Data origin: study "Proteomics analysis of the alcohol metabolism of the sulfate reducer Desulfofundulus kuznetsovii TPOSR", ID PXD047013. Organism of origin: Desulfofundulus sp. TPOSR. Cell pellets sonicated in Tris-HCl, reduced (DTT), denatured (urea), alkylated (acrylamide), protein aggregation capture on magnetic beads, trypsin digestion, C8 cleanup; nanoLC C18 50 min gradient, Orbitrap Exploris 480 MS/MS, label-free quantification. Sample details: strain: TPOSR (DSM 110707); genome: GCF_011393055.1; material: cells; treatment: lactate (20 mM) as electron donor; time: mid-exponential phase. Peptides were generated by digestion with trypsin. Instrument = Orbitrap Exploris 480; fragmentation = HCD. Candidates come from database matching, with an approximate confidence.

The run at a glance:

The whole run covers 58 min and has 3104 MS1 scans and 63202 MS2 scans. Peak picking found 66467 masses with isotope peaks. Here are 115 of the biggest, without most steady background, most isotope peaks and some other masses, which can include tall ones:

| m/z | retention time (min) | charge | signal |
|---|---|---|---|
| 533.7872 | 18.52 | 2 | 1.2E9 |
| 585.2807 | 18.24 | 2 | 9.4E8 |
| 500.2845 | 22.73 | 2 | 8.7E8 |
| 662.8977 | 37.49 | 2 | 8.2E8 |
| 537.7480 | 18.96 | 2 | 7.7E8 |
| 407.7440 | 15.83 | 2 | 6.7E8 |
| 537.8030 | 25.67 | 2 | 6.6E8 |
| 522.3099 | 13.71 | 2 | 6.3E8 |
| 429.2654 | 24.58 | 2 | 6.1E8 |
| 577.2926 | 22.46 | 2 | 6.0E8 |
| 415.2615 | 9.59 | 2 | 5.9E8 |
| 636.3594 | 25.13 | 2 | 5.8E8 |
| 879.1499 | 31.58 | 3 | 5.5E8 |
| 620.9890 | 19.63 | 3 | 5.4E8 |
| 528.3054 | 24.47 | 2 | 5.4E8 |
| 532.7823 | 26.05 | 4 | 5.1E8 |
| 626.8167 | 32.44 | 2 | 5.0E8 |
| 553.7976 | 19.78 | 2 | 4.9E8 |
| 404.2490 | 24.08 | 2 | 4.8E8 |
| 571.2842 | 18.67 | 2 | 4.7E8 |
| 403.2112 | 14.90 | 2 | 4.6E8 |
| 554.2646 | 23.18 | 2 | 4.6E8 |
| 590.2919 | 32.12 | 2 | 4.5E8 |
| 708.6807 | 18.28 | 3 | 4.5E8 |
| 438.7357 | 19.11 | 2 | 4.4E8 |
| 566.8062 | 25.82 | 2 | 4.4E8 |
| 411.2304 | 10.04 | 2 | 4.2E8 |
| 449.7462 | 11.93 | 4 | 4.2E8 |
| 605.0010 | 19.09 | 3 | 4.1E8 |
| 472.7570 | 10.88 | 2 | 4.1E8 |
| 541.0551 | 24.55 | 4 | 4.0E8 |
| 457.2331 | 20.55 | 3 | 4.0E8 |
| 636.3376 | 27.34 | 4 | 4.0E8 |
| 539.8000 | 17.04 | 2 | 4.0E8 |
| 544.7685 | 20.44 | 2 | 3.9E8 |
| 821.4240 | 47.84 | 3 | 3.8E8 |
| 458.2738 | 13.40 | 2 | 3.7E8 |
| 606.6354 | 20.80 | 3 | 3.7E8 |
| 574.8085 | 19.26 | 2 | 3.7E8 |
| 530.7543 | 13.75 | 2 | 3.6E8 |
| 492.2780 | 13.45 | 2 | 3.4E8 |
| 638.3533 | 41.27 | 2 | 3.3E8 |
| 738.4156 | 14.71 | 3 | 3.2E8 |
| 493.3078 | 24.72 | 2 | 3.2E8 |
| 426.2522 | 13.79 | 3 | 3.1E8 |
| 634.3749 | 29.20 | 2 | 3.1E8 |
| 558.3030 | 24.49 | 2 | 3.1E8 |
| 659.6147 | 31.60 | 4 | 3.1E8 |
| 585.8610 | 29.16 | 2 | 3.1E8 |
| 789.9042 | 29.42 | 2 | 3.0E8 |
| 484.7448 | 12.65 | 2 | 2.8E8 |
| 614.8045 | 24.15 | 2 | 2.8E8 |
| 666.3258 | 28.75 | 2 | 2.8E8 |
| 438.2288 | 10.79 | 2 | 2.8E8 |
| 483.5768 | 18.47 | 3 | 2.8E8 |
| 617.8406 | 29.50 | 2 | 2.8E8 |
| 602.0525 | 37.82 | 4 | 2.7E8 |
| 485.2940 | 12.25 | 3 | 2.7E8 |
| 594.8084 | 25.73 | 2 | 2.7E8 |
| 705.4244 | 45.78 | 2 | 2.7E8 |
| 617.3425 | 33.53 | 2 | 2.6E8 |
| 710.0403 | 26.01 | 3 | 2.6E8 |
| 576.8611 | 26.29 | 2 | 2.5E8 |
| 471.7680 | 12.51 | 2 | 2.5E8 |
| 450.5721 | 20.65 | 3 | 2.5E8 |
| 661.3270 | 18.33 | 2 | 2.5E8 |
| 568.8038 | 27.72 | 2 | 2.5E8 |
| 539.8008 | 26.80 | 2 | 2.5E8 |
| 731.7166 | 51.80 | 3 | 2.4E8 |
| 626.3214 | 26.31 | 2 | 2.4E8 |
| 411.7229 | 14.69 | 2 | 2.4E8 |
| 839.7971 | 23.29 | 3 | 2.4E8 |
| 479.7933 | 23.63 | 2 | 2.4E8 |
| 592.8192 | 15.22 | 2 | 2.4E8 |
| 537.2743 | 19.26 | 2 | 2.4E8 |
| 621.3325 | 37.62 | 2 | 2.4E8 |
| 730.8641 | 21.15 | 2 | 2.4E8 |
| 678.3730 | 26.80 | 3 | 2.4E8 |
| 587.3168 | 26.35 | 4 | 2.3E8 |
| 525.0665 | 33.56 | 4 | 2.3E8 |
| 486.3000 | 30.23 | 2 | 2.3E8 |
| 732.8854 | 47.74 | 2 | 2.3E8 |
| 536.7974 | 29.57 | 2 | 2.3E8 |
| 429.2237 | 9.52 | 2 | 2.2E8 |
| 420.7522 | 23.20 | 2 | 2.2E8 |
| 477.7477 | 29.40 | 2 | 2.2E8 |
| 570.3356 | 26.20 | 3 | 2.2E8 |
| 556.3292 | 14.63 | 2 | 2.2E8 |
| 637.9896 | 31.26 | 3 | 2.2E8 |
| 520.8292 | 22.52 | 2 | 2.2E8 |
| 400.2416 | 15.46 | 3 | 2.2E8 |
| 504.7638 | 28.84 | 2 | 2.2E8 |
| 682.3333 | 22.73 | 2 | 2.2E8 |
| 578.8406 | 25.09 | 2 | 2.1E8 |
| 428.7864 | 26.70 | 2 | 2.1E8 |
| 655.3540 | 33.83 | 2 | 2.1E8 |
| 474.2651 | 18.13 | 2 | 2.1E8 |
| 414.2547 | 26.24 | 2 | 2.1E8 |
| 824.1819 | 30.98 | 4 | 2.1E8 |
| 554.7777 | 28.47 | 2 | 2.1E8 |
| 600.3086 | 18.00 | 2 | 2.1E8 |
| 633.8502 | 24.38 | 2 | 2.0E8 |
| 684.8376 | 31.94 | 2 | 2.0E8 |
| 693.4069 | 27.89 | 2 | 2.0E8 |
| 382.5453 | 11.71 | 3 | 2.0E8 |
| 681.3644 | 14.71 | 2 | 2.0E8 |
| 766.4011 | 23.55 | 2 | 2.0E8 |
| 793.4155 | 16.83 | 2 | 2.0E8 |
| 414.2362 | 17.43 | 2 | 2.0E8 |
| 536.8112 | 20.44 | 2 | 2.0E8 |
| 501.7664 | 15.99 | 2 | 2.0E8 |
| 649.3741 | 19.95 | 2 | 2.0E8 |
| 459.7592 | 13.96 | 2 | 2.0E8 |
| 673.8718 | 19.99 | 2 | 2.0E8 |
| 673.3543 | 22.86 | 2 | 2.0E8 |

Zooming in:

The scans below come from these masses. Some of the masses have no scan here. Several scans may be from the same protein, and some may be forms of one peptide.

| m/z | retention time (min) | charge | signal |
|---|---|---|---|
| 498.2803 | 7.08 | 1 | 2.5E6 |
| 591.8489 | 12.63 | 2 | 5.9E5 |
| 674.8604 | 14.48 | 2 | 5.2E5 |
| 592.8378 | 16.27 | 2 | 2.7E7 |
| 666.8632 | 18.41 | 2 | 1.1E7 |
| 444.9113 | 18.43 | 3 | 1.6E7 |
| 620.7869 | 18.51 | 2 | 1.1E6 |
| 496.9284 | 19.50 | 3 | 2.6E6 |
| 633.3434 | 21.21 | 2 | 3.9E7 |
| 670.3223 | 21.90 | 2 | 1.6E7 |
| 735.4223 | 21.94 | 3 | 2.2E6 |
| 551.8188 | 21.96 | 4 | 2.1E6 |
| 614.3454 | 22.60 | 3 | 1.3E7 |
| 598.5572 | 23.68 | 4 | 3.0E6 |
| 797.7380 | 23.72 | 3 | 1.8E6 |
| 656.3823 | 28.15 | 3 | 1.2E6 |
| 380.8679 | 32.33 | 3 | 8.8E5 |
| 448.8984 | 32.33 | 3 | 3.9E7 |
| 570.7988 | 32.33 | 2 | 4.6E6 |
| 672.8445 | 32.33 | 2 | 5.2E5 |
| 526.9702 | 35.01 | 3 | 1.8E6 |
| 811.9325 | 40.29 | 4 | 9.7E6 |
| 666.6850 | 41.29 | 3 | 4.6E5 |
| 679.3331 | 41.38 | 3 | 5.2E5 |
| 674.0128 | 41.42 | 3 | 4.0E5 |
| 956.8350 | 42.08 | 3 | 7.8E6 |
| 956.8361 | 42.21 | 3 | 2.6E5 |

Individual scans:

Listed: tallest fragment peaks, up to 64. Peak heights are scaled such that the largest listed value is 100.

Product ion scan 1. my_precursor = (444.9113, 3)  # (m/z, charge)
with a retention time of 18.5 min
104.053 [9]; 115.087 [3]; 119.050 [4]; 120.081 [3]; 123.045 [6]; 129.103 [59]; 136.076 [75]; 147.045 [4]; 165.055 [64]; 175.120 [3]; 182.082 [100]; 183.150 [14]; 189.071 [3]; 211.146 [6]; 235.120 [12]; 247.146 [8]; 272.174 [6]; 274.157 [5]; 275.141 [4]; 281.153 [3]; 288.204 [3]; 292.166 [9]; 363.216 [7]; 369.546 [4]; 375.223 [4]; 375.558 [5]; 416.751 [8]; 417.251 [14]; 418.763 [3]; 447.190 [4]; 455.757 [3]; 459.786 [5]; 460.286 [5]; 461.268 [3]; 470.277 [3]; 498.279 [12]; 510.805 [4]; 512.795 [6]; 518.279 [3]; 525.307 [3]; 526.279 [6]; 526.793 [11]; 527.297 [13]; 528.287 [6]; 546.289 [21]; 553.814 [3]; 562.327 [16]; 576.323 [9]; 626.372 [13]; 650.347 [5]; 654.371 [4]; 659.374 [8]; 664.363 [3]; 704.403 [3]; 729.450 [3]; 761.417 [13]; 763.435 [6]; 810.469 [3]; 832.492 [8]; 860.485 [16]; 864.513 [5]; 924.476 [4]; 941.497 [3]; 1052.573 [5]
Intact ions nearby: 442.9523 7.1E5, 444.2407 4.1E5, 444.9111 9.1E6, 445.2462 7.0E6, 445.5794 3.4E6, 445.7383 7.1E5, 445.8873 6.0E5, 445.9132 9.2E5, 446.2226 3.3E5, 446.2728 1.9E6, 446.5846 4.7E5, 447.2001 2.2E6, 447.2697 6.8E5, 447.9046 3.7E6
Match: KYPHKPIMGVY
Probability: 0.99
Interpreted peaks:
104.05: immonium M
136.08: immonium Y
182.08: y(1)
274.16: b(2)-H2O
275.14: b(2)-NH3
281.15: y(2)
292.17: b(2)
363.22: int. PHK
470.28: int. KPIM
498.28: b(8)++
518.28: b(9)-NH3++
526.28: b(4)
526.79: b(9)++
527.30: b(9)++ M+1
576.32: b(10)++
654.37: b(5)
864.51: b(7)
1052.57: b(9)

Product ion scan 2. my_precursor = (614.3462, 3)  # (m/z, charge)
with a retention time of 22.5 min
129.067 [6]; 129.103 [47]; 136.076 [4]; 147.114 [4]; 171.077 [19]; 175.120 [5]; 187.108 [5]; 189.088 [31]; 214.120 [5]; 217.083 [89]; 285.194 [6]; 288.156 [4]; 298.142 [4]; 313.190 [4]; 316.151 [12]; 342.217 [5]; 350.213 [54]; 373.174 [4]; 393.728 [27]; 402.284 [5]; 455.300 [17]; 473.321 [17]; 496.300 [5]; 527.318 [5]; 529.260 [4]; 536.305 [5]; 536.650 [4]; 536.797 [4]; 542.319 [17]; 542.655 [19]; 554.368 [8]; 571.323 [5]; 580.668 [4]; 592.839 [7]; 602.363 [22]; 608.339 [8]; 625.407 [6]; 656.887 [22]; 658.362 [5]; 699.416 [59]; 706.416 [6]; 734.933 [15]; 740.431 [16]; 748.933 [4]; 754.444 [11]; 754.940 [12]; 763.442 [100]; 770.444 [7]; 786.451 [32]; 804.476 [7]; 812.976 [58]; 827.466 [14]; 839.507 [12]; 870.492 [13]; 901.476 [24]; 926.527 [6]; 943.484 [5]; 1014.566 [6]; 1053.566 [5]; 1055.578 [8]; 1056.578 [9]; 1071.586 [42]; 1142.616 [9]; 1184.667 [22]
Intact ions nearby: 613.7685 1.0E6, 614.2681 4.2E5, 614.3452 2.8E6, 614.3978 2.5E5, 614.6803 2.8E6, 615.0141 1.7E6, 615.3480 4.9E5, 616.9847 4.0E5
Match: TDVGGVKIGLDSPEAVRK
Probability: 0.99
Interpreted peaks:
129.10: y(1)-H2O
147.11: y(1)
189.09: a(2)
214.12: int. VGG
217.08: b(2)
285.19: int. GVK
288.16: a(3)
298.14: b(3)-H2O
313.19: int. VGGV
316.15: b(3)
342.22: int. GGVK
350.21: y(6)++
373.17: b(4)
393.73: y(7)++
402.28: y(3)
473.32: y(4)
529.26: b(6)
542.32: y(16)+++
542.66: y(16)+++ M+1
592.84: y(11)++
602.36: y(5)
608.34: precursor-H2O+++
656.89: y(12)++
699.42: y(6)
706.42: y(13)++
734.93: y(14)++
754.44: y(15)-H2O++
754.94: y(15)-H2O++ M+1
763.44: y(15)++
770.44: b(8)
786.45: y(7)
812.98: y(16)++
827.47: b(9)
870.49: y(17)++
901.48: y(8)
1014.57: y(9)
1053.57: y(10)-H2O
1055.58: b(11)
1056.58: b(11) M+1
1071.59: y(10)
1142.62: b(12)
1184.67: y(11)

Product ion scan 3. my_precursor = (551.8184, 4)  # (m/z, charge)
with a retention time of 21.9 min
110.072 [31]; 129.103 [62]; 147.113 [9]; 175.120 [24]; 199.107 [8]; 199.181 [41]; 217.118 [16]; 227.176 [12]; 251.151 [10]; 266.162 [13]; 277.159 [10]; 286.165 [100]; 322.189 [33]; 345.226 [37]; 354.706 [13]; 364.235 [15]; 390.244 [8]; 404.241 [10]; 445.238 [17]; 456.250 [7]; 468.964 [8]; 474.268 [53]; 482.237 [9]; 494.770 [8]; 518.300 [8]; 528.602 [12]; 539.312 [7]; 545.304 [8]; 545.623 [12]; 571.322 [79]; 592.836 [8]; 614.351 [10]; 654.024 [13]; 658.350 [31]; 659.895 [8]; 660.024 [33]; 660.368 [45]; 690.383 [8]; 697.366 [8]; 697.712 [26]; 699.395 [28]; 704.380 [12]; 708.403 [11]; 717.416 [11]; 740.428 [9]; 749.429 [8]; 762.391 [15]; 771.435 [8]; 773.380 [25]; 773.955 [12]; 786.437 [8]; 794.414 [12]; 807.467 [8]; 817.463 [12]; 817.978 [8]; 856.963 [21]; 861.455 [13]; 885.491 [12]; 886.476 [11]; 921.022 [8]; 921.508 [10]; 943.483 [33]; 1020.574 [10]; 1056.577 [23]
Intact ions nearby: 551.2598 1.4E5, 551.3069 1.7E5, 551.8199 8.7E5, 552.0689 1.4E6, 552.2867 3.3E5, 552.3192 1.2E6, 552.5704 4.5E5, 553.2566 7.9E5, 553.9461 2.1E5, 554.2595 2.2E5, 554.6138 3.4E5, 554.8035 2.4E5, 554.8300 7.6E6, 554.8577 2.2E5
Match: ILHKTDVGGVKIGLDSPEAVR
Probability: 0.99
Interpreted peaks:
110.07: immonium H
175.12: y(1)
199.18: a(2)
227.18: b(2)
251.15: int. LH
266.16: int. HK
277.16: y(5)-H2O++
286.17: y(5)++
345.23: y(3)
354.71: b(6)++
364.24: b(3)
404.24: b(7)++
456.25: y(4)-H2O
474.27: y(4)
482.24: int. HKTD
545.30: b(16)+++
571.32: y(5)
592.84: y(11)++
614.35: y(18)+++
658.35: y(6)
659.90: b(13)++
660.02: y(19)+++
690.38: b(6)-H2O
697.71: y(20)+++
699.40: y(14)++
708.40: b(6)
773.38: y(7)
773.96: b(15)++
807.47: b(7)
817.46: b(16)++
856.96: y(17)++
886.48: y(8)
921.02: y(18)++
921.51: b(9)
943.48: y(9)
1020.57: b(10)
1056.58: y(10)

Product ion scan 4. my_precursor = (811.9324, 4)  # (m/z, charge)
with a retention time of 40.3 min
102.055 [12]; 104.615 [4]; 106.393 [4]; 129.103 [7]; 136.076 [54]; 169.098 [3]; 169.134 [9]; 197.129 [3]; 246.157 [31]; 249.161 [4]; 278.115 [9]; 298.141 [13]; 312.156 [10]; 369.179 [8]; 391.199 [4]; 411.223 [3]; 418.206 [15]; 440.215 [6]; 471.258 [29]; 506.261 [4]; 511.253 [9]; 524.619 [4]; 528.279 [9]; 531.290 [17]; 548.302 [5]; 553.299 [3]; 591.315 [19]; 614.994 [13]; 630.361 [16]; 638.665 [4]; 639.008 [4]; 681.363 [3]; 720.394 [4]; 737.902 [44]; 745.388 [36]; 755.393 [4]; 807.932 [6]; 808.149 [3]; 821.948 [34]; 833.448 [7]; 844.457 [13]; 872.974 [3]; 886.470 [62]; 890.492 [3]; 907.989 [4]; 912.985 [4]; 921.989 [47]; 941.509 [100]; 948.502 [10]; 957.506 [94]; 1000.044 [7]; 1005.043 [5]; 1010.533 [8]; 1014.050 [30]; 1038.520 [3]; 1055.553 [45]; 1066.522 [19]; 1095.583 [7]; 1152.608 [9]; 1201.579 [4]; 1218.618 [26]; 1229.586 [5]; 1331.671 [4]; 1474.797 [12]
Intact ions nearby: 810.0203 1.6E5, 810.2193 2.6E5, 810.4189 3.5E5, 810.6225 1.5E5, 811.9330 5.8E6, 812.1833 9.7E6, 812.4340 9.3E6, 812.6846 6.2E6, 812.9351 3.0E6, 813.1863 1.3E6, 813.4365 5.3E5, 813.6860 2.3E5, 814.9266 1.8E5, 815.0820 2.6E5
Match: unknown

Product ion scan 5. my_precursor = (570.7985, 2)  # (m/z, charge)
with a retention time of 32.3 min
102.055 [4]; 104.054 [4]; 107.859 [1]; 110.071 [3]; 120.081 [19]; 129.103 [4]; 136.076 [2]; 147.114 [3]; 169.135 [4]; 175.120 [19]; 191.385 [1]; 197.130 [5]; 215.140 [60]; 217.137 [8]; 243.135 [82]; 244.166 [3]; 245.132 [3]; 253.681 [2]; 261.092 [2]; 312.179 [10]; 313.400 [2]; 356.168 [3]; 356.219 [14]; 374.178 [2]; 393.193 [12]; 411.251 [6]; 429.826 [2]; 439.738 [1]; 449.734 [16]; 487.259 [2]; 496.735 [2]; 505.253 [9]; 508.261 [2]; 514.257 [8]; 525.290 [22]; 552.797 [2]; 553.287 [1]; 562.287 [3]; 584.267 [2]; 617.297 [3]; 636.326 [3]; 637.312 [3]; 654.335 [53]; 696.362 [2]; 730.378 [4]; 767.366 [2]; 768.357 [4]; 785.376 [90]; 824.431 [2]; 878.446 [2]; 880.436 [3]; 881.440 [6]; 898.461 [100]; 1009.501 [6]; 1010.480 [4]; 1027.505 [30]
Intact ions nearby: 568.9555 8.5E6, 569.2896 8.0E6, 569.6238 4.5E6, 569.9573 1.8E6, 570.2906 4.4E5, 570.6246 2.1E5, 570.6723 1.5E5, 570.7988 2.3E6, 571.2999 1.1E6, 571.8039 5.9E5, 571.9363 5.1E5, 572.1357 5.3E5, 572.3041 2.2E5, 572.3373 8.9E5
Match: IEIMENVHR
Probability: 0.99
Interpreted peaks:
102.06: immonium E
104.05: immonium M
110.07: immonium H
175.12: y(1)
215.14: a(2)
217.14: int. IM-CO
243.14: b(2)
245.13: int. IM
261.09: int. ME
312.18: y(2)
356.17: int. EIM-H2O
356.22: b(3)
374.18: int. EIM
393.19: y(6)++
411.25: y(3)
449.73: y(7)++
487.26: b(4)
505.25: y(8)-H2O++
508.26: y(4)-NH3
514.26: y(8)++
525.29: y(4)
562.29: precursor-NH3++
636.33: y(5)-H2O
637.31: y(5)-NH3
654.34: y(5)
767.37: y(6)-H2O
768.36: y(6)-NH3
785.38: y(6)
881.44: y(7)-NH3
898.46: y(7)
1009.50: y(8)-H2O
1010.48: y(8)-NH3
1027.51: y(8)

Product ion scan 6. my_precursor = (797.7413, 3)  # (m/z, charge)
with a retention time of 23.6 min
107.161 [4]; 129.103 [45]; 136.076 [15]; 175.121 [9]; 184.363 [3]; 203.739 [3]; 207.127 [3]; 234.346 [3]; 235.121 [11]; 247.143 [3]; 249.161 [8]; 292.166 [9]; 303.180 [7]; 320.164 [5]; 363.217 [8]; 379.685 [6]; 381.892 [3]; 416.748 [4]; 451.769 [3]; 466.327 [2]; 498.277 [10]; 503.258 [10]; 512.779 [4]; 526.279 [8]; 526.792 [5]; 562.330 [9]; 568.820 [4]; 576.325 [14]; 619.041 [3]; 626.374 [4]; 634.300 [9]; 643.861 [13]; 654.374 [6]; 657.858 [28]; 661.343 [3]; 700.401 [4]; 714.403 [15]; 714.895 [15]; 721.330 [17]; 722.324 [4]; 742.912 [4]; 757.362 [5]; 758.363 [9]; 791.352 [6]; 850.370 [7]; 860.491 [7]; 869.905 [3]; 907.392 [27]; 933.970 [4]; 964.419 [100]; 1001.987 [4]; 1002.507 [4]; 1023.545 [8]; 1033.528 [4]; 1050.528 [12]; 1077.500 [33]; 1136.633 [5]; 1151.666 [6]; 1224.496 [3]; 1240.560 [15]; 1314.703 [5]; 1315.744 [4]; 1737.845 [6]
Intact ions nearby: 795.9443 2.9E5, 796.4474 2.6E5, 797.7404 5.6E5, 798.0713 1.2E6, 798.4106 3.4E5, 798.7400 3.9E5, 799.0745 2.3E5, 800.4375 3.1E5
Against scan 1, the neutral mass is about 1058.49 Da heavier. The peaks in common include scan 1's b(2), b(4), b(5), b(8)++, b(9)++ and b(10)++. Moved by the same mass: scan 1's y(1) to 1240.56 (y(12) here).
Match: KYPHKPIMGVYLGGESMAEGAR
Probability: 0.99
Interpreted peaks:
136.08: immonium Y
175.12: y(1)
207.13: int. PH-CO
235.12: int. PH
292.17: b(2)
303.18: y(3)
320.16: int. GVY
363.22: int. PHK
498.28: b(8)++
503.26: y(5)
526.28: b(4)
526.79: b(9)++
576.33: b(10)++
634.30: y(6)
654.37: b(5)
657.86: b(11)++
661.34: int. PIMGVY
714.40: b(12)++
721.33: y(7)
742.91: b(13)++
850.37: y(8)
907.39: y(9)
964.42: y(10)
1001.99: y(19)++
1050.53: y(20)++
1077.50: y(11)
1240.56: y(12)
1314.70: b(11)
1737.85: y(17)

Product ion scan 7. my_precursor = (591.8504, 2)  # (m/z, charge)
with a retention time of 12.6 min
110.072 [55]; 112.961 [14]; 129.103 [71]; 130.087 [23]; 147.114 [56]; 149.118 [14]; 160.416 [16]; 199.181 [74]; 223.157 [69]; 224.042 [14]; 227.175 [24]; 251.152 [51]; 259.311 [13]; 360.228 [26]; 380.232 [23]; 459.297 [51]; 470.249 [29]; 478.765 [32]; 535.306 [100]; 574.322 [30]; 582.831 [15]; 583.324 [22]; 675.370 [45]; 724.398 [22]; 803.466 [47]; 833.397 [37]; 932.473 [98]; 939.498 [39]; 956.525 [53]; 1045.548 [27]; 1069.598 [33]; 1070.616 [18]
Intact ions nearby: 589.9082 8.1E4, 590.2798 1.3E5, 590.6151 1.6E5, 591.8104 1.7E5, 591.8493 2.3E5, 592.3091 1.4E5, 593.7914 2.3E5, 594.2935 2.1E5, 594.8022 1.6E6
Match: ILH(+15.99)KTDVGGVK
Probability: 0.90
Interpreted peaks:
110.07: immonium H
129.10: y(1)-H2O
130.09: y(1)-NH3
147.11: y(1)
199.18: a(2)
227.18: b(2)
360.23: y(4)
380.23: b(3)
459.30: y(5)
470.25: y(9)-NH3++
478.77: y(9)++
535.31: y(10)++
574.32: y(6)
675.37: y(7)
724.40: b(6)
803.47: y(8)
939.50: y(9)-NH3
956.53: y(9)
1069.60: y(10)

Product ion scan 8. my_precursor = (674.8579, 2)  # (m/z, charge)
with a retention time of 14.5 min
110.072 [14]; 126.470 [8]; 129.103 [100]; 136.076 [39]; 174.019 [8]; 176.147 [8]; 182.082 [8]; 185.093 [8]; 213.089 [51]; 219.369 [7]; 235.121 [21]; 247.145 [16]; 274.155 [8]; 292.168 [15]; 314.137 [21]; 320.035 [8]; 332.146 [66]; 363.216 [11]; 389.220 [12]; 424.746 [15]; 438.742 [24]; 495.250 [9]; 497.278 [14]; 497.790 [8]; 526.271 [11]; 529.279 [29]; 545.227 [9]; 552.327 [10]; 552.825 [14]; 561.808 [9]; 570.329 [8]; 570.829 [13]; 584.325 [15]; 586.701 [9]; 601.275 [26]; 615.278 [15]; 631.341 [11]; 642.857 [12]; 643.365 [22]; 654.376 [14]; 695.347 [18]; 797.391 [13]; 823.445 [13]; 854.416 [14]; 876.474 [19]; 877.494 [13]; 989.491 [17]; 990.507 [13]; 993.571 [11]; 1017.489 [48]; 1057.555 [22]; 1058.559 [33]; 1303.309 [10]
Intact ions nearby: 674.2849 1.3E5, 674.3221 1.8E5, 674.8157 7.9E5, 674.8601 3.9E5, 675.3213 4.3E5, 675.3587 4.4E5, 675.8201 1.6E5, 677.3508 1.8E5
Compared with scan 1, this peptide measures about 15.99 Da heavier. The peaks in common include scan 1's b(2), b(4), b(5) and y(1). Moved by the same mass, divided by the ion's charge: that scan's b(10)++ to 584.33.
Match: KYPHKPIM(+15.99)GVY
Probability: 0.90
Also possible: KYPHKP(+15.99)IMGVY (prob. 0.05)
Interpreted peaks under the best match:
110.07: immonium H
136.08: immonium Y
182.08: y(1)
274.16: b(2)-H2O
292.17: b(2)
363.22: int. PHK
389.22: b(3)
497.28: b(8)-H2O++
526.27: b(4)
529.28: y(9)++
584.33: b(10)++
654.38: b(5)
695.35: y(6)
823.45: y(7)
1057.56: y(9)

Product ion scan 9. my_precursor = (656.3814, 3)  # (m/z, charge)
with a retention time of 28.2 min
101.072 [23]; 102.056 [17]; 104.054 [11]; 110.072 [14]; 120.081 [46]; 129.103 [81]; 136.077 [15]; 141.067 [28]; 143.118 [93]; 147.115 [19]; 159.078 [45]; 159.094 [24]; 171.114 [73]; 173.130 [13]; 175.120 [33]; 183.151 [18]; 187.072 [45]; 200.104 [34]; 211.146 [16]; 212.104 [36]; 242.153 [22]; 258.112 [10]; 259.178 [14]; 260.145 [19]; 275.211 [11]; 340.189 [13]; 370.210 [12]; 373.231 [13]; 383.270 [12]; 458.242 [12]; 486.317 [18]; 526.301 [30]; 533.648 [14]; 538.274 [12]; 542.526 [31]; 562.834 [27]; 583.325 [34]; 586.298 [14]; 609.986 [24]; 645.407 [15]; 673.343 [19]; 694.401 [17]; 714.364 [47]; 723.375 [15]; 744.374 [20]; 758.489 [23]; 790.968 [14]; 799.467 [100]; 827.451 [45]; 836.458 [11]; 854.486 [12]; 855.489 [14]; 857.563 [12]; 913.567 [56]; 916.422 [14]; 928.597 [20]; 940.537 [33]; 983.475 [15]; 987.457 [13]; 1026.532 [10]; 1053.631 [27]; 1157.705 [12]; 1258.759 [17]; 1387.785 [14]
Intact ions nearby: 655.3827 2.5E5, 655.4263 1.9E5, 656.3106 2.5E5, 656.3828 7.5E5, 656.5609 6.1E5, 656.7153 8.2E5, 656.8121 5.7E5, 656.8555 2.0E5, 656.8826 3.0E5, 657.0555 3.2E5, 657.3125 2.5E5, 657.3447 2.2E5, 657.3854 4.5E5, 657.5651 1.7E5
Match: AVAQPLETTQAVIELQKK
Probability: 0.99
Interpreted peaks:
101.07: immonium Q
102.06: immonium E
129.10: y(1)-H2O
143.12: a(2)
147.12: y(1)
171.11: b(2)
242.15: b(3)
275.21: y(2)
340.19: int. PLE
370.21: b(4)
645.41: y(5)
694.40: y(12)++
758.49: y(6)
790.97: y(14)-NH3++
799.47: y(14)++
854.49: y(15)-H2O++
857.56: y(7)
928.60: y(8)
1157.71: y(10)
1258.76: y(11)
1387.79: y(12)

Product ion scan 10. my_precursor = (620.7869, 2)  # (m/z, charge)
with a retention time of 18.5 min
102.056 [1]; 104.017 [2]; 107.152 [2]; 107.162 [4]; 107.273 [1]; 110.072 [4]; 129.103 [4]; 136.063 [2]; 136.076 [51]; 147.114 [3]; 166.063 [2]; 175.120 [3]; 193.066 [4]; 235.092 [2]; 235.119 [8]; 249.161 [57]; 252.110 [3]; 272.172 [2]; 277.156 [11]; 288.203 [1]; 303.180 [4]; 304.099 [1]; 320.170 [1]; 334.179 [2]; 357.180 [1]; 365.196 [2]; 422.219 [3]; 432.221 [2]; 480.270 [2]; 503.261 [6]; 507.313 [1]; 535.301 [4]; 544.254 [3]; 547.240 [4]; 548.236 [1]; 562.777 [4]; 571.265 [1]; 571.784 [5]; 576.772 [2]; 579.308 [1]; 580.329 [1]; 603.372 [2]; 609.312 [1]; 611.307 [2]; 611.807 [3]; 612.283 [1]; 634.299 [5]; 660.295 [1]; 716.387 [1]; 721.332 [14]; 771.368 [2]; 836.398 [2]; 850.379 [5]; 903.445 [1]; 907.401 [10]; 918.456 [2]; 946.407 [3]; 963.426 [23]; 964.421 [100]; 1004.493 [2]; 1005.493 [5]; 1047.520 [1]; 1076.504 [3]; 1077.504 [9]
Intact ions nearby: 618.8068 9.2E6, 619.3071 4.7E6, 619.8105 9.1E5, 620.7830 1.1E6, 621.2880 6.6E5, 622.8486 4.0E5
Compared with scan 6, the neutral mass is about 1150.64 Da lighter. The peaks in common include scan 6's y(3), y(5), y(6), y(7), y(8), y(9), y(10) and y(11).
Match: YLGGESMAEGAR
Probability: 0.99
Interpreted peaks:
102.06: immonium E
136.08: immonium Y
175.12: y(1)
249.16: a(2)
277.16: b(2)
303.18: y(3)
334.18: b(3)
357.18: int. LGGE
432.22: y(4)
503.26: y(5)
612.28: precursor-NH3++
634.30: y(6)
721.33: y(7)
850.38: y(8)
907.40: y(9)
946.41: y(10)-H2O
964.42: y(10)
1077.50: y(11)

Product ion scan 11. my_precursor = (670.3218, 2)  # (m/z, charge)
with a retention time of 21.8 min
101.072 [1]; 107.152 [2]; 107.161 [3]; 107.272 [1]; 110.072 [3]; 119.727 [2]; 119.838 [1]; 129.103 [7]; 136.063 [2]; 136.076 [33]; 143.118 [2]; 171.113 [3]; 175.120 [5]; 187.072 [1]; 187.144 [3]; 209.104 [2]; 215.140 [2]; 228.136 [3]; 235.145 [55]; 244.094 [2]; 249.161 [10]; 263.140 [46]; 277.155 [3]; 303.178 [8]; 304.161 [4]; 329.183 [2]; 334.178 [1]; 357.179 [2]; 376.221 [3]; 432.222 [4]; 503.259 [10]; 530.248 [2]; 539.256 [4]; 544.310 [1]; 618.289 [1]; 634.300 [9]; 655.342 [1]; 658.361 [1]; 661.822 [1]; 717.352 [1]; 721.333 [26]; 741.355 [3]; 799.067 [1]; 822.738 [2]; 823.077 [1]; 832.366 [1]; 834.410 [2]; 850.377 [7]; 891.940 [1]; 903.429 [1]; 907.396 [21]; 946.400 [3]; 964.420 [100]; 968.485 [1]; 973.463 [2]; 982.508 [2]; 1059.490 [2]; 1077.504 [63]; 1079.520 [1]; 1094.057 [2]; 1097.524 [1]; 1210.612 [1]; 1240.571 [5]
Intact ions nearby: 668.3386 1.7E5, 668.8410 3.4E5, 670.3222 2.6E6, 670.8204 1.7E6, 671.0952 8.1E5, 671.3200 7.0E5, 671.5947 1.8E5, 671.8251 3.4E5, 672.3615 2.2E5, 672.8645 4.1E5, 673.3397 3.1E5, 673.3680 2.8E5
Compared with scan 10, this peptide measures about 99.07 Da heavier. Shared peaks include scan 10's y(4), y(5), y(6), y(7), y(8), y(9), y(10) and y(11). Shifted by that mass: scan 10's b(2) to 376.22 (b(3) here).
Match: VYLGGESMAEGAR
Probability: 0.99
Interpreted peaks:
136.08: immonium Y
143.12: int. LG-CO
171.11: int. LG
175.12: y(1)
187.07: int. GE
228.14: int. LGG
235.15: a(2)
244.09: int. GGE
249.16: int. YL-CO
263.14: b(2)
277.16: int. YL
303.18: y(3)
334.18: int. YLG
357.18: int. LGGE
376.22: b(3)
432.22: y(4)
503.26: y(5)
530.25: y(11)-H2O++
539.26: y(11)++
634.30: y(6)
721.33: y(7)
832.37: y(8)-H2O
850.38: y(8)
907.40: y(9)
946.40: y(10)-H2O
964.42: y(10)
1059.49: y(11)-H2O
1077.50: y(11)
1240.57: y(12)

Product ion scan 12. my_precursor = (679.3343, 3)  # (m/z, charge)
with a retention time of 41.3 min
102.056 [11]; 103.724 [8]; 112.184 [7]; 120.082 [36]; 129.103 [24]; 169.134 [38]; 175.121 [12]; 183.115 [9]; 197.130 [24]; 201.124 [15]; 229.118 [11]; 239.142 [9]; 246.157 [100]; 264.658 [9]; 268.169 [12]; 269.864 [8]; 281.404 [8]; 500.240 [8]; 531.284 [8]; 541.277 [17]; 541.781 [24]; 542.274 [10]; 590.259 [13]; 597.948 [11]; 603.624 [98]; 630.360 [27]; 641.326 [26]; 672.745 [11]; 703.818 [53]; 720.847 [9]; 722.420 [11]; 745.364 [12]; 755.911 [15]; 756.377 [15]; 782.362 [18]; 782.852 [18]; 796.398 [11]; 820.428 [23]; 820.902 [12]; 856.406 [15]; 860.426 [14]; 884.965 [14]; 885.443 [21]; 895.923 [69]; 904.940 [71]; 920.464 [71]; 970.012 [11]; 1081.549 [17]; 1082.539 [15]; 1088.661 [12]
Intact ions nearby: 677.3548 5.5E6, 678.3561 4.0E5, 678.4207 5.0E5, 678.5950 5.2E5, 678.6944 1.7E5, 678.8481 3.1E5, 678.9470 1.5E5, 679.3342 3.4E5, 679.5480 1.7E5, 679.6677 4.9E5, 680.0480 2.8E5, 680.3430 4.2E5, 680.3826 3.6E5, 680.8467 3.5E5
Match: GGLPAEAALYNPVDVLGDAR plus a potassium ion in place of a proton (+37.956 Da), site not determined
Probability: 0.40
Also possible: anything else (prob. 0.60)
Interpreted peaks:
102.06: immonium E
175.12: y(1)
246.16: y(2)
268.17: int. GLP
531.28: y(5)
603.62: y(17)+++
630.36: y(6)
641.33: y(18)+++
720.85: y(13)++
756.38: y(14)++
820.90: y(15)++
856.41: y(16)++
895.92: y(17)-H2O++
904.94: y(17)++

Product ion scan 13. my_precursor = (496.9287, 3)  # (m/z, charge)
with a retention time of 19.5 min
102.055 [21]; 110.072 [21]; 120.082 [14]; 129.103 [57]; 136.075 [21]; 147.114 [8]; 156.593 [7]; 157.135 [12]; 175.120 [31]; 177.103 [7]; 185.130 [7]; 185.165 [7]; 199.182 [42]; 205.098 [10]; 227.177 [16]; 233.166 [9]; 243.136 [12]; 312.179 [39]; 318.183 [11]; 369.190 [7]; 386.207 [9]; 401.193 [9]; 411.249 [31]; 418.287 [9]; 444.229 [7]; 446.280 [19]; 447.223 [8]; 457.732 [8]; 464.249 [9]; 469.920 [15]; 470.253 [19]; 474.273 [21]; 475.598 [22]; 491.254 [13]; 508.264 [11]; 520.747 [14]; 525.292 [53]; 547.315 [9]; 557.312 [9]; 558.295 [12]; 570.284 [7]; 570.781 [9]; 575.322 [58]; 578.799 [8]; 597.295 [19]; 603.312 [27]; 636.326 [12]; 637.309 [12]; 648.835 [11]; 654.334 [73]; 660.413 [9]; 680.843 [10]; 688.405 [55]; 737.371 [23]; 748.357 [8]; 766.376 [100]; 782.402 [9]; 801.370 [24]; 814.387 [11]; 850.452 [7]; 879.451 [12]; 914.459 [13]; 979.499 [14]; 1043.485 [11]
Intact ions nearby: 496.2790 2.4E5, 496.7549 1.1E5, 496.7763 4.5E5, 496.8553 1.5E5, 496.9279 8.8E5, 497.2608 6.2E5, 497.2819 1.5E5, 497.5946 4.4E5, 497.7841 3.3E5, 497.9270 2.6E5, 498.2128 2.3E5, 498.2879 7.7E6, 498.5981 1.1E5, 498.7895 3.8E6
Against scan 5, this peptide measures about 348.18 Da heavier. Recurring here: scan 5's y(1), y(2), y(3), y(4) and y(5).
Match: KGFIEIM(+15.99)ENVHR
Probability: 0.99
Interpreted peaks:
102.06: immonium E
110.07: immonium H
120.08: immonium F
156.59: y(2)++
175.12: y(1)
177.10: int. GF-CO
205.10: int. GF
243.14: int. IE
312.18: y(2)
318.18: int. GFI
369.19: y(6)-CH4SO++
401.19: y(6)++
411.25: y(3)
446.28: b(4)
447.22: int. GFIE
457.73: y(7)++
475.60: precursor-CH4SO+++
491.25: precursor-NH3+++
508.26: y(4)-NH3
525.29: y(4)
557.31: b(5)-H2O
558.30: b(5)-NH3
570.28: y(9)-NH3++
570.78: y(9)-NH3++ M+1
575.32: b(5)
578.80: y(9)++
636.33: y(5)-H2O
637.31: y(5)-NH3
654.33: y(5)
660.41: a(6)
680.84: y(11)++
688.41: b(6)
737.37: y(6)-CH4SO
801.37: y(6)
850.45: y(7)-CH4SO
914.46: y(7)
979.50: y(8)-CH4SO

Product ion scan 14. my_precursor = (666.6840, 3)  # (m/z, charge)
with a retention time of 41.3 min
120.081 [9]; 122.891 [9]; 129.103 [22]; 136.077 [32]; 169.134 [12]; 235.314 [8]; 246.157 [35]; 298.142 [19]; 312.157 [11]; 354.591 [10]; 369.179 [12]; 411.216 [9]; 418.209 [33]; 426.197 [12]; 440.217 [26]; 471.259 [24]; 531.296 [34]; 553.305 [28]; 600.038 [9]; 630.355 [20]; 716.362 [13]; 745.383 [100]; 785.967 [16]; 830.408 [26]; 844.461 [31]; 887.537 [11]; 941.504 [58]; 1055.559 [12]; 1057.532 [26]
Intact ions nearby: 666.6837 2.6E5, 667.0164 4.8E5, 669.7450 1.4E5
Match: GGLPAEAALYNPVDVLGDAR
Probability: 0.90
Interpreted peaks:
136.08: immonium Y
246.16: y(2)
298.14: int. PAE
312.16: int. PVD
369.18: int. PAEA
418.21: y(4)
440.22: int. PAEAA
471.26: y(9)++
531.30: y(5)
630.36: y(6)
745.38: y(7)
844.46: y(8)
941.50: y(9)
1055.56: y(10)
1057.53: b(11)

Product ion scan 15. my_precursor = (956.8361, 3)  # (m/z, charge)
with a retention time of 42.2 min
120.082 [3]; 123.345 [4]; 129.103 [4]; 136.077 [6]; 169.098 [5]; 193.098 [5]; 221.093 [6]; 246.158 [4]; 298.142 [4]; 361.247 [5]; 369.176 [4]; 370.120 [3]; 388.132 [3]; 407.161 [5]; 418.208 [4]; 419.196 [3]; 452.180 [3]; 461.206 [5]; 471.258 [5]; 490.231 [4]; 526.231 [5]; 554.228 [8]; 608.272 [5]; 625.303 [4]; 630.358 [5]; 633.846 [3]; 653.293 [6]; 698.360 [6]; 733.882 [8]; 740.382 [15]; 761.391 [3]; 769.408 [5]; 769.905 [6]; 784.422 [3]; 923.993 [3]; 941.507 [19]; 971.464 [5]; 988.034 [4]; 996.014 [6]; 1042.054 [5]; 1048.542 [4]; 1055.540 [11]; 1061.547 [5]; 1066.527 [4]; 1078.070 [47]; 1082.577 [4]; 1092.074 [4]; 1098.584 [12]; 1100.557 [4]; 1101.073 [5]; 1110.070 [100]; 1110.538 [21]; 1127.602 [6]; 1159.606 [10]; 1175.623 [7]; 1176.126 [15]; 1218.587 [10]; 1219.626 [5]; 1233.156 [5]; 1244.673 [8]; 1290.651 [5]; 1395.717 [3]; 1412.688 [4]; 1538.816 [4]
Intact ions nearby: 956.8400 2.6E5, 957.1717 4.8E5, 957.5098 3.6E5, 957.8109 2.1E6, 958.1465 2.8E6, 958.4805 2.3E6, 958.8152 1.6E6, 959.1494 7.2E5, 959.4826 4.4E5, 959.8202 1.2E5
Match: ETIED(+14.02)LRGGLPAEAALYNPVDVLGDAR
Probability: 0.15
Also possible: E(+14.02)TIEDLRGGLPAEAALYNPVDVLGDAR (prob. 0.05); ETIE(+14.02)DLRGGLPAEAALYNPVDVLGDAR (prob. 0.05); ETIEDLR(+14.02)GGLPAEAALYNPVDVLGDAR (prob. 0.05); anything else (prob. 0.70)
Interpreted peaks under the best match:
136.08: immonium Y
246.16: y(2)
418.21: y(4)
471.26: y(9)++
630.36: y(6)
633.85: b(12)++
698.36: b(13)++
733.88: b(14)++
769.41: b(15)++
769.91: b(15)++ M+1
941.51: y(9)
1055.54: y(10)
1098.58: b(10)
1395.72: b(13)

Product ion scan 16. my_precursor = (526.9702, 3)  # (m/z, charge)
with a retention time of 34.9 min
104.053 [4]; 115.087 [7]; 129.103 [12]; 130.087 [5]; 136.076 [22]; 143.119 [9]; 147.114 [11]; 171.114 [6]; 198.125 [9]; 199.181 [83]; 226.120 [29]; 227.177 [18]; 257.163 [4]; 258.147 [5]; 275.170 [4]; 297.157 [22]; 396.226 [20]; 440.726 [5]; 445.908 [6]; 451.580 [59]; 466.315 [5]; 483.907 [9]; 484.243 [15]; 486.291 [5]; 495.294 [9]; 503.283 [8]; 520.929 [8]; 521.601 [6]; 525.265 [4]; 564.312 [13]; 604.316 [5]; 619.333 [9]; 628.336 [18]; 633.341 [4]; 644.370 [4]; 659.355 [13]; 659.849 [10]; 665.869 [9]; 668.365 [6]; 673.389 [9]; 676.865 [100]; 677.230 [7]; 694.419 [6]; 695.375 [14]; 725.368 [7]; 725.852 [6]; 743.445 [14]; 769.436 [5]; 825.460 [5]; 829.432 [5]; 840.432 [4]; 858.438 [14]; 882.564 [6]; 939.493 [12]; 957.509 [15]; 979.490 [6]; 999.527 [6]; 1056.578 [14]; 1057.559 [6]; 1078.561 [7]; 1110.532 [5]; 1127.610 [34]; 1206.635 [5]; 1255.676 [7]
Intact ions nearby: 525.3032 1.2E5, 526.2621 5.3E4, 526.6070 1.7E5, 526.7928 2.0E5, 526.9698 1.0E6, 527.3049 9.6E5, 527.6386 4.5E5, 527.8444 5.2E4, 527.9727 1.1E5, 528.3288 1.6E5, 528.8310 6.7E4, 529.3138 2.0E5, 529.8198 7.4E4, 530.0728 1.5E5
Match: LLPQAVVYGIEVQK with a sodium ion in place of a proton (+21.982 Da) (unlocalised)
Probability: 0.90
Interpreted peaks:
129.10: y(1)-H2O
130.09: y(1)-NH3
136.08: immonium Y
143.12: int. AV-CO
147.11: y(1)
171.11: int. AV
198.13: int. PQ-CO
199.18: a(2)
226.12: int. PQ
227.18: b(2)
257.16: y(2)-H2O
258.15: y(2)-NH3
275.17: y(2)
297.16: int. PQA
396.23: int. PQAV
451.58: y(12)+++
495.29: int. PQAVV
525.27: y(4)
564.31: y(10)++
619.33: y(11)-H2O++
628.34: y(11)++
668.37: y(12)-NH3++
676.87: y(12)++
695.38: y(6)
840.43: y(7)-H2O
858.44: y(7)
939.49: y(8)-H2O
957.51: y(8)
1056.58: y(9)
1127.61: y(10)
1255.68: y(11)

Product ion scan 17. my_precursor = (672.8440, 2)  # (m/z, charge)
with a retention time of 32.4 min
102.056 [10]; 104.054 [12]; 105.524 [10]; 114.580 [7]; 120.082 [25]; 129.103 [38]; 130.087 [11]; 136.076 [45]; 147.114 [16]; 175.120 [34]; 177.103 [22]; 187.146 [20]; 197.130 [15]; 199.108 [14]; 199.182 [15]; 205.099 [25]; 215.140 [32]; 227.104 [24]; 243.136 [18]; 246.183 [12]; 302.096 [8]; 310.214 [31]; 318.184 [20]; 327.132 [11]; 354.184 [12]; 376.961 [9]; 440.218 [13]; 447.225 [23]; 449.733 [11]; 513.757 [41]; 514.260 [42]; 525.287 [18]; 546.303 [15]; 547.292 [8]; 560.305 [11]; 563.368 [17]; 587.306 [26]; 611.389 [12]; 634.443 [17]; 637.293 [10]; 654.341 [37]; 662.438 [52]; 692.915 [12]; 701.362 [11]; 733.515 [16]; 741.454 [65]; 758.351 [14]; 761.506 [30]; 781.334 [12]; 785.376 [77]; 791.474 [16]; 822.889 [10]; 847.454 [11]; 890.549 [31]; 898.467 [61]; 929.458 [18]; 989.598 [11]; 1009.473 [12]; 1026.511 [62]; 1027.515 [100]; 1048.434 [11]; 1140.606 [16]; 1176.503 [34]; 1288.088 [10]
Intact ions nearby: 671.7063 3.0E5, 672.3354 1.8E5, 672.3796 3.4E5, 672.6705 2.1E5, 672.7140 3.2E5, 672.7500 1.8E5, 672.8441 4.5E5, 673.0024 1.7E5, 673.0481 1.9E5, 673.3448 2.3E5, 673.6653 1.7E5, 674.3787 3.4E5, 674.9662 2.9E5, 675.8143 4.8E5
Relative to scan 5, the neutral mass is about 204.09 Da heavier. The two peak together, so the shorter may have broken off the longer in the ion source. Recurring here: scan 5's y(1), y(4), y(5), y(6), y(7), y(7)++, y(8) and y(8)++. Moved by the same mass: scan 5's b(2) to 447.23 (b(4) here), b(3) to 560.31 (b(5) here).
Match: GFIEIMENVHR
Probability: 0.99
Interpreted peaks:
102.06: immonium E
104.05: immonium M
120.08: immonium F
175.12: y(1)
177.10: a(2)
205.10: b(2)
318.18: b(3)
447.23: b(4)
449.73: y(7)++
514.26: y(8)++
525.29: y(4)
560.31: b(5)
637.29: y(5)-NH3
654.34: y(5)
785.38: y(6)
898.47: y(7)
1009.47: y(8)-H2O
1027.52: y(8)
1140.61: y(9)

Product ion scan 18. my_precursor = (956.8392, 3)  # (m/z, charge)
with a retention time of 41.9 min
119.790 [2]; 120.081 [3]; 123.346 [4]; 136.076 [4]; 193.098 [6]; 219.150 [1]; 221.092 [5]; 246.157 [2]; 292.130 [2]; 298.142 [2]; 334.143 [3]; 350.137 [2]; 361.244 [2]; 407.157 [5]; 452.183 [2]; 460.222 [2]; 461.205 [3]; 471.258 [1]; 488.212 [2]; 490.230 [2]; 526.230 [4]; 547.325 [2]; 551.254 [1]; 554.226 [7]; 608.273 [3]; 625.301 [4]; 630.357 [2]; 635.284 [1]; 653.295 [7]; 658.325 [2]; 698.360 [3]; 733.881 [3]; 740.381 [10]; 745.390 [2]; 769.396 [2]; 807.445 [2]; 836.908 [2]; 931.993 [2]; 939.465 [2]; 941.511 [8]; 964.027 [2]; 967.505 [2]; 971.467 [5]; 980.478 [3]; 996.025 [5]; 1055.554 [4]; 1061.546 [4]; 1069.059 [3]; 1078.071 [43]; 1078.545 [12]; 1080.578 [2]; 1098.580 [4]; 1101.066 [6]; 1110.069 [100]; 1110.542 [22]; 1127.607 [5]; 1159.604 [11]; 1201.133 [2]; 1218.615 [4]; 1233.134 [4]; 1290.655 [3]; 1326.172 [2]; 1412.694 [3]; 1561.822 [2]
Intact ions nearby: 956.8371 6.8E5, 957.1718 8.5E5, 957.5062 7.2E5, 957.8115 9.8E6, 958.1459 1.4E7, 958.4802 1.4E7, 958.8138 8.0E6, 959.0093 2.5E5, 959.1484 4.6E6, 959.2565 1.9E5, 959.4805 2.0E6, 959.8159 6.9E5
Match: ETIED(+14.02)LRGGLPAEAALYNPVDVLGDAR
Probability: 0.15
Also possible: E(+14.02)TIEDLRGGLPAEAALYNPVDVLGDAR (prob. 0.05); ETIE(+14.02)DLRGGLPAEAALYNPVDVLGDAR (prob. 0.05); ETIEDLR(+14.02)GGLPAEAALYNPVDVLGDAR (prob. 0.05); anything else (prob. 0.70)
Interpreted peaks under the best match:
136.08: immonium Y
246.16: y(2)
471.26: y(9)++
630.36: y(6)
698.36: b(13)++
733.88: b(14)++
745.39: y(7)
769.40: b(15)++
941.51: y(9)
1055.55: y(10)
1069.06: y(21)-NH3++
1080.58: b(10)-H2O
1098.58: b(10)
1218.62: y(11)

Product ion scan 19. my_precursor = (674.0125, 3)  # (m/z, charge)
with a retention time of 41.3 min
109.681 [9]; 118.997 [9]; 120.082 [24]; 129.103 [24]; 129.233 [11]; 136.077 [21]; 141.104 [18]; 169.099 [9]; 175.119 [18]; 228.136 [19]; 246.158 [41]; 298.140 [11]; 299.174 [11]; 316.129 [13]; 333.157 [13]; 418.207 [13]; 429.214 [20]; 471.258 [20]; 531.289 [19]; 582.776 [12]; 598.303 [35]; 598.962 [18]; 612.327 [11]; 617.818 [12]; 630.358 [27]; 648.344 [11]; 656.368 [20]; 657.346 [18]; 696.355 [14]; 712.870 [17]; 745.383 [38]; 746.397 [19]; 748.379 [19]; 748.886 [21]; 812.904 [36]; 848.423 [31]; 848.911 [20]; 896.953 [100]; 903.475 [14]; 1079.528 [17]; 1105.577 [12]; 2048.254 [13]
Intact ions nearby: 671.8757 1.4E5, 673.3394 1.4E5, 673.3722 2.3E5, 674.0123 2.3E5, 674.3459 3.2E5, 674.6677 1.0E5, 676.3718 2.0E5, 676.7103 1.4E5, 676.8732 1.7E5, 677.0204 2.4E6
Match: unknown

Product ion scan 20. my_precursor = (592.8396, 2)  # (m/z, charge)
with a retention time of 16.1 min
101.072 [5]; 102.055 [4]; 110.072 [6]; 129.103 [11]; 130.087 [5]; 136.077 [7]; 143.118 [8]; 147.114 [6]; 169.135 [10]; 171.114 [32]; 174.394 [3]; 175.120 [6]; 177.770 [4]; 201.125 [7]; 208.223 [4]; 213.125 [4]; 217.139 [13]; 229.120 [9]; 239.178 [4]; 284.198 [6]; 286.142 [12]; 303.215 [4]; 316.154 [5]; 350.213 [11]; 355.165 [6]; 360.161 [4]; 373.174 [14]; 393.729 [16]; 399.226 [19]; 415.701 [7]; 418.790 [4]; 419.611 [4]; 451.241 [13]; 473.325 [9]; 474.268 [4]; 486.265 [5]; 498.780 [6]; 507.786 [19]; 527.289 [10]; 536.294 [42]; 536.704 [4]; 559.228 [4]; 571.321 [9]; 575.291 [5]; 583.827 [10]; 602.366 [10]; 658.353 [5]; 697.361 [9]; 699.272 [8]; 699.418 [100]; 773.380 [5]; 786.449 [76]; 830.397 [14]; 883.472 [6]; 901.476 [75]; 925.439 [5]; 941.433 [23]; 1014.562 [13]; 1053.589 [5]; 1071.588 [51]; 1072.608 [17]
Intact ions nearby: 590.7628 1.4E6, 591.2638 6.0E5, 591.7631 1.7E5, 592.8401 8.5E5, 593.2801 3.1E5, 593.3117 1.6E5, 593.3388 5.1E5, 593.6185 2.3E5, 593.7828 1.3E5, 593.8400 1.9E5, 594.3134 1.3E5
Relative to scan 2, the neutral mass is about 656.35 Da lighter. Shared peaks include scan 2's y(5), y(6), y(6)++, y(7), y(7)++, y(8), y(9) and y(10). Moved by the same mass: that scan's b(9) to 171.11 (b(2) here), b(11) to 399.23 (b(4) here).
Match: IGLDSPEAVRK
Probability: 0.99
Interpreted peaks:
102.06: immonium E
129.10: y(1)-H2O
130.09: y(1)-NH3
143.12: a(2)
147.11: y(1)
171.11: b(2)
201.13: int. LD-CO
229.12: int. LD
284.20: b(3)
286.14: int. GLD
303.22: y(2)
316.15: int. LDS
350.21: y(6)++
373.17: int. GLDS
393.73: y(7)++
399.23: b(4)
451.24: y(8)++
473.33: y(4)
498.78: y(9)-H2O++
507.79: y(9)++
527.29: y(10)-H2O++
536.29: y(10)++
602.37: y(5)
699.42: y(6)
786.45: y(7)
883.47: y(8)-H2O
901.48: y(8)
1014.56: y(9)
1071.59: y(10)

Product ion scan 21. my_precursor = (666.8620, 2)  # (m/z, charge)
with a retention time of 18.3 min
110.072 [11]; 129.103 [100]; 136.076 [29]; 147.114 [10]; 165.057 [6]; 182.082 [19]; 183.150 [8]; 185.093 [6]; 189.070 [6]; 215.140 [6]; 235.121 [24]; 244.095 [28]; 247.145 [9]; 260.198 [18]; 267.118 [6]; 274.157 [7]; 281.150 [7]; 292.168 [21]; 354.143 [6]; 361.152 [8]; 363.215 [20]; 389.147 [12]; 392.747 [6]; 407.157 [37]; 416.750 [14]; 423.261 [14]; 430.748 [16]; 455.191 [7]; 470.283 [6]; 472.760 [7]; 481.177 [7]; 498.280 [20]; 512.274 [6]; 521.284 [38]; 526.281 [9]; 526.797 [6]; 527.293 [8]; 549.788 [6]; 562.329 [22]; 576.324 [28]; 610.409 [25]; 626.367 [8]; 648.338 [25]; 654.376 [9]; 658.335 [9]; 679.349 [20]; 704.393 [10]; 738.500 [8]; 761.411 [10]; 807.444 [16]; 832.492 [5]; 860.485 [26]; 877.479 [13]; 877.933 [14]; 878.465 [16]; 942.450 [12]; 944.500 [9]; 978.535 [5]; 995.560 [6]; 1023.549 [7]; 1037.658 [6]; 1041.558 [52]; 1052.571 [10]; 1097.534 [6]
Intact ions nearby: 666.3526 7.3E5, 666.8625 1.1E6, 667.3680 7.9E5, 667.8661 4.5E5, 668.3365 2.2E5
Same neutral mass as scan 1, at another charge and at about the same time. Recurring here: that scan's b(4), b(5), b(8)++, b(9), b(9)++, b(10)++, y(1) and y(2).
Match: KYPHKPIMGVY
Probability: 0.99
Interpreted peaks:
110.07: immonium H
136.08: immonium Y
182.08: y(1)
274.16: b(2)-H2O
281.15: y(2)
292.17: b(2)
363.22: int. PHK
470.28: int. KPIM
472.76: y(8)++
498.28: b(8)++
521.28: y(9)++
526.28: b(4)
526.80: b(9)++
576.32: b(10)++
654.38: b(5)
679.35: y(6)
704.39: int. PHKPIM
807.44: y(7)
944.50: y(8)
978.54: b(8)-NH3
995.56: b(8)
1041.56: y(9)
1052.57: b(9)

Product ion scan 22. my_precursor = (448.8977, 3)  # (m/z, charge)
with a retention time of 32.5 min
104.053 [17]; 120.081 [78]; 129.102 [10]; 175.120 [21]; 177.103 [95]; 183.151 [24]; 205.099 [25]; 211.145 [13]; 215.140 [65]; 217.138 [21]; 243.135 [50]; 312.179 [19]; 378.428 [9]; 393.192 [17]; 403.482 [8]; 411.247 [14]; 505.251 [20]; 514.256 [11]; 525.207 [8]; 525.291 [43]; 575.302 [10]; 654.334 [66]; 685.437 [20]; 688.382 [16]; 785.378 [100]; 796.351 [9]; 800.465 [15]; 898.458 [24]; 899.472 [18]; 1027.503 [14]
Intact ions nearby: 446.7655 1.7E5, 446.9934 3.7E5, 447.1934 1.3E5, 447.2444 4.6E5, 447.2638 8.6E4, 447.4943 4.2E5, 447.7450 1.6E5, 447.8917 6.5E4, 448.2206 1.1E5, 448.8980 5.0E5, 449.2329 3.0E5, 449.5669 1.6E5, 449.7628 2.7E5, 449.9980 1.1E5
Same neutral mass as scan 17, in a different charge state and at about the same time. Recurring here: that scan's b(2), y(1), y(4), y(5), y(6), y(7), y(8) and y(8)++.
Match: GFIEIMENVHR
Probability: 0.99
Interpreted peaks:
104.05: immonium M
120.08: immonium F
175.12: y(1)
177.10: a(2)
205.10: b(2)
215.14: int. IE-CO
243.14: int. IE
312.18: y(2)
393.19: y(6)++
411.25: y(3)
505.25: y(8)-H2O++
514.26: y(8)++
525.29: y(4)
654.33: y(5)
785.38: y(6)
898.46: y(7)
1027.50: y(8)

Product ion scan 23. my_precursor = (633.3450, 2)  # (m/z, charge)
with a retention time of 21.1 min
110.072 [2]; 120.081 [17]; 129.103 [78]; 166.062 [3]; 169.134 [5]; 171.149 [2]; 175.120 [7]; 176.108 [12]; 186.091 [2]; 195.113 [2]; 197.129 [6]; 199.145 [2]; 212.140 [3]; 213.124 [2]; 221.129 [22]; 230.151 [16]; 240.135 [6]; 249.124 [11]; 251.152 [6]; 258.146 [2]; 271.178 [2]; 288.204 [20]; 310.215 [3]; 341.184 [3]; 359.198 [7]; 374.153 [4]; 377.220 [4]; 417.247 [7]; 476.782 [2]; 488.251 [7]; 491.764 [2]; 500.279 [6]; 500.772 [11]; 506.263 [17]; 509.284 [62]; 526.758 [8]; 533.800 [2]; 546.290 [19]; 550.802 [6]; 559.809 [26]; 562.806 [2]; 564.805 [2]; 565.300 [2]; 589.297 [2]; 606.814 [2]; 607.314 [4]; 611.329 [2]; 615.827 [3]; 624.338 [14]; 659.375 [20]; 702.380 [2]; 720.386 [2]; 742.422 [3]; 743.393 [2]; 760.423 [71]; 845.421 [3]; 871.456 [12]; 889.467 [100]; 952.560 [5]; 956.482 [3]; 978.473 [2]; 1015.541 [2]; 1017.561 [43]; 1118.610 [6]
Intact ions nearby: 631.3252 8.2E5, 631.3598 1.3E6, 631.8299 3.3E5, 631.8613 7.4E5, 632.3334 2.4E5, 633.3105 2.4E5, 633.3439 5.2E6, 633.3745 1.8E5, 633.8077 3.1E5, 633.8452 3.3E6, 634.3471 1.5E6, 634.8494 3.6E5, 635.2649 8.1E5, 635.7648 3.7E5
Match: no reliable match

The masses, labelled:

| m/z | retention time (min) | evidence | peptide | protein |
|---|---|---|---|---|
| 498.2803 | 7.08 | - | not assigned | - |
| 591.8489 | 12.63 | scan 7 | ILH(+15.99)KTDVGGVK | Acetyltransferase (A0A1M6ELP2) |
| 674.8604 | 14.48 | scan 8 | KYPHKPIM(+15.99)GVY (site uncertain) | Acetyltransferase (A0A1M6ELP2) |
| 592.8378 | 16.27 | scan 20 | IGLDSPEAVRK | Acetyltransferase (A0A1M6ELP2) |
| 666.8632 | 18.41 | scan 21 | KYPHKPIMGVY | Acetyltransferase (A0A1M6ELP2) |
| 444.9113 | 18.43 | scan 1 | KYPHKPIMGVY | Acetyltransferase (A0A1M6ELP2) |
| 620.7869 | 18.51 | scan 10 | YLGGESMAEGAR | Acetyltransferase (A0A1M6ELP2) |
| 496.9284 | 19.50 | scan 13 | KGFIEIM(+15.99)ENVHR | Acetyltransferase (A0A1M6ELP2) |
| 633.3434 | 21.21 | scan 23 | not assigned | - |
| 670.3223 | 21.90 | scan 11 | VYLGGESMAEGAR | Acetyltransferase (A0A1M6ELP2) |
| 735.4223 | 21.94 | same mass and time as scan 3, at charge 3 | ILHKTDVGGVKIGLDSPEAVR | Acetyltransferase (A0A1M6ELP2) |
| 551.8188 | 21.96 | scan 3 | ILHKTDVGGVKIGLDSPEAVR | Acetyltransferase (A0A1M6ELP2) |
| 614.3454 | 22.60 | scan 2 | TDVGGVKIGLDSPEAVRK | Acetyltransferase (A0A1M6ELP2) |
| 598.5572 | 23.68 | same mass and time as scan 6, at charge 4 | KYPHKPIMGVYLGGESMAEGAR | Acetyltransferase (A0A1M6ELP2) |
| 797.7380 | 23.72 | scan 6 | KYPHKPIMGVYLGGESMAEGAR | Acetyltransferase (A0A1M6ELP2) |
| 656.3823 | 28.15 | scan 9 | AVAQPLETTQAVIELQKK | Acetyltransferase (A0A1M6ELP2) |
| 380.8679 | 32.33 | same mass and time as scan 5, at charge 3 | IEIMENVHR | Acetyltransferase (A0A1M6ELP2) |
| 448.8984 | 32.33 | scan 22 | GFIEIMENVHR | Acetyltransferase (A0A1M6ELP2) |
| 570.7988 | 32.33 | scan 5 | IEIMENVHR | Acetyltransferase (A0A1M6ELP2) |
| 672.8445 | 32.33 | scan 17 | GFIEIMENVHR | Acetyltransferase (A0A1M6ELP2) |
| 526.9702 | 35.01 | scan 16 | LLPQAVVYGIEVQK, carrying a sodium ion in place of a proton (+21.982 Da) at an undetermined site | Acetyltransferase (A0A1M6ELP2) |
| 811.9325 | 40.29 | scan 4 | not assigned | - |
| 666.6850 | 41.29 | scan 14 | GGLPAEAALYNPVDVLGDAR | Acetyltransferase (A0A1M6ELP2) |
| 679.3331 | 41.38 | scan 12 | GGLPAEAALYNPVDVLGDAR + a potassium ion in place of a proton (+37.956 Da) (site open) (only a guess) | Acetyltransferase (A0A1M6ELP2), if the peptide is right |
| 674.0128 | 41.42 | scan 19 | not assigned | - |
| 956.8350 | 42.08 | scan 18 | ETIED(+14.02)LRGGLPAEAALYNPVDVLGDAR (only a guess) | Acetyltransferase (A0A1M6ELP2), if the peptide is right |
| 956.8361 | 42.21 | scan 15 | ETIED(+14.02)LRGGLPAEAALYNPVDVLGDAR (only a guess) | Acetyltransferase (A0A1M6ELP2), if the peptide is right |

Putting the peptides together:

- Scans 1, 2, 3, 5, 6, 7, 8, 9, 10, 11, 13, 14, 16, 17, 20, 21 and 22: 14 peptides of Acetyltransferase (SAMN02745219_01243, A0A1M6ELP2, Desulfofundulus thermosubterraneus). These scans cover residues 309-328, 356-394 and 506-552 of its 671 residues. Scans 12, 15 and 18 may belong here too.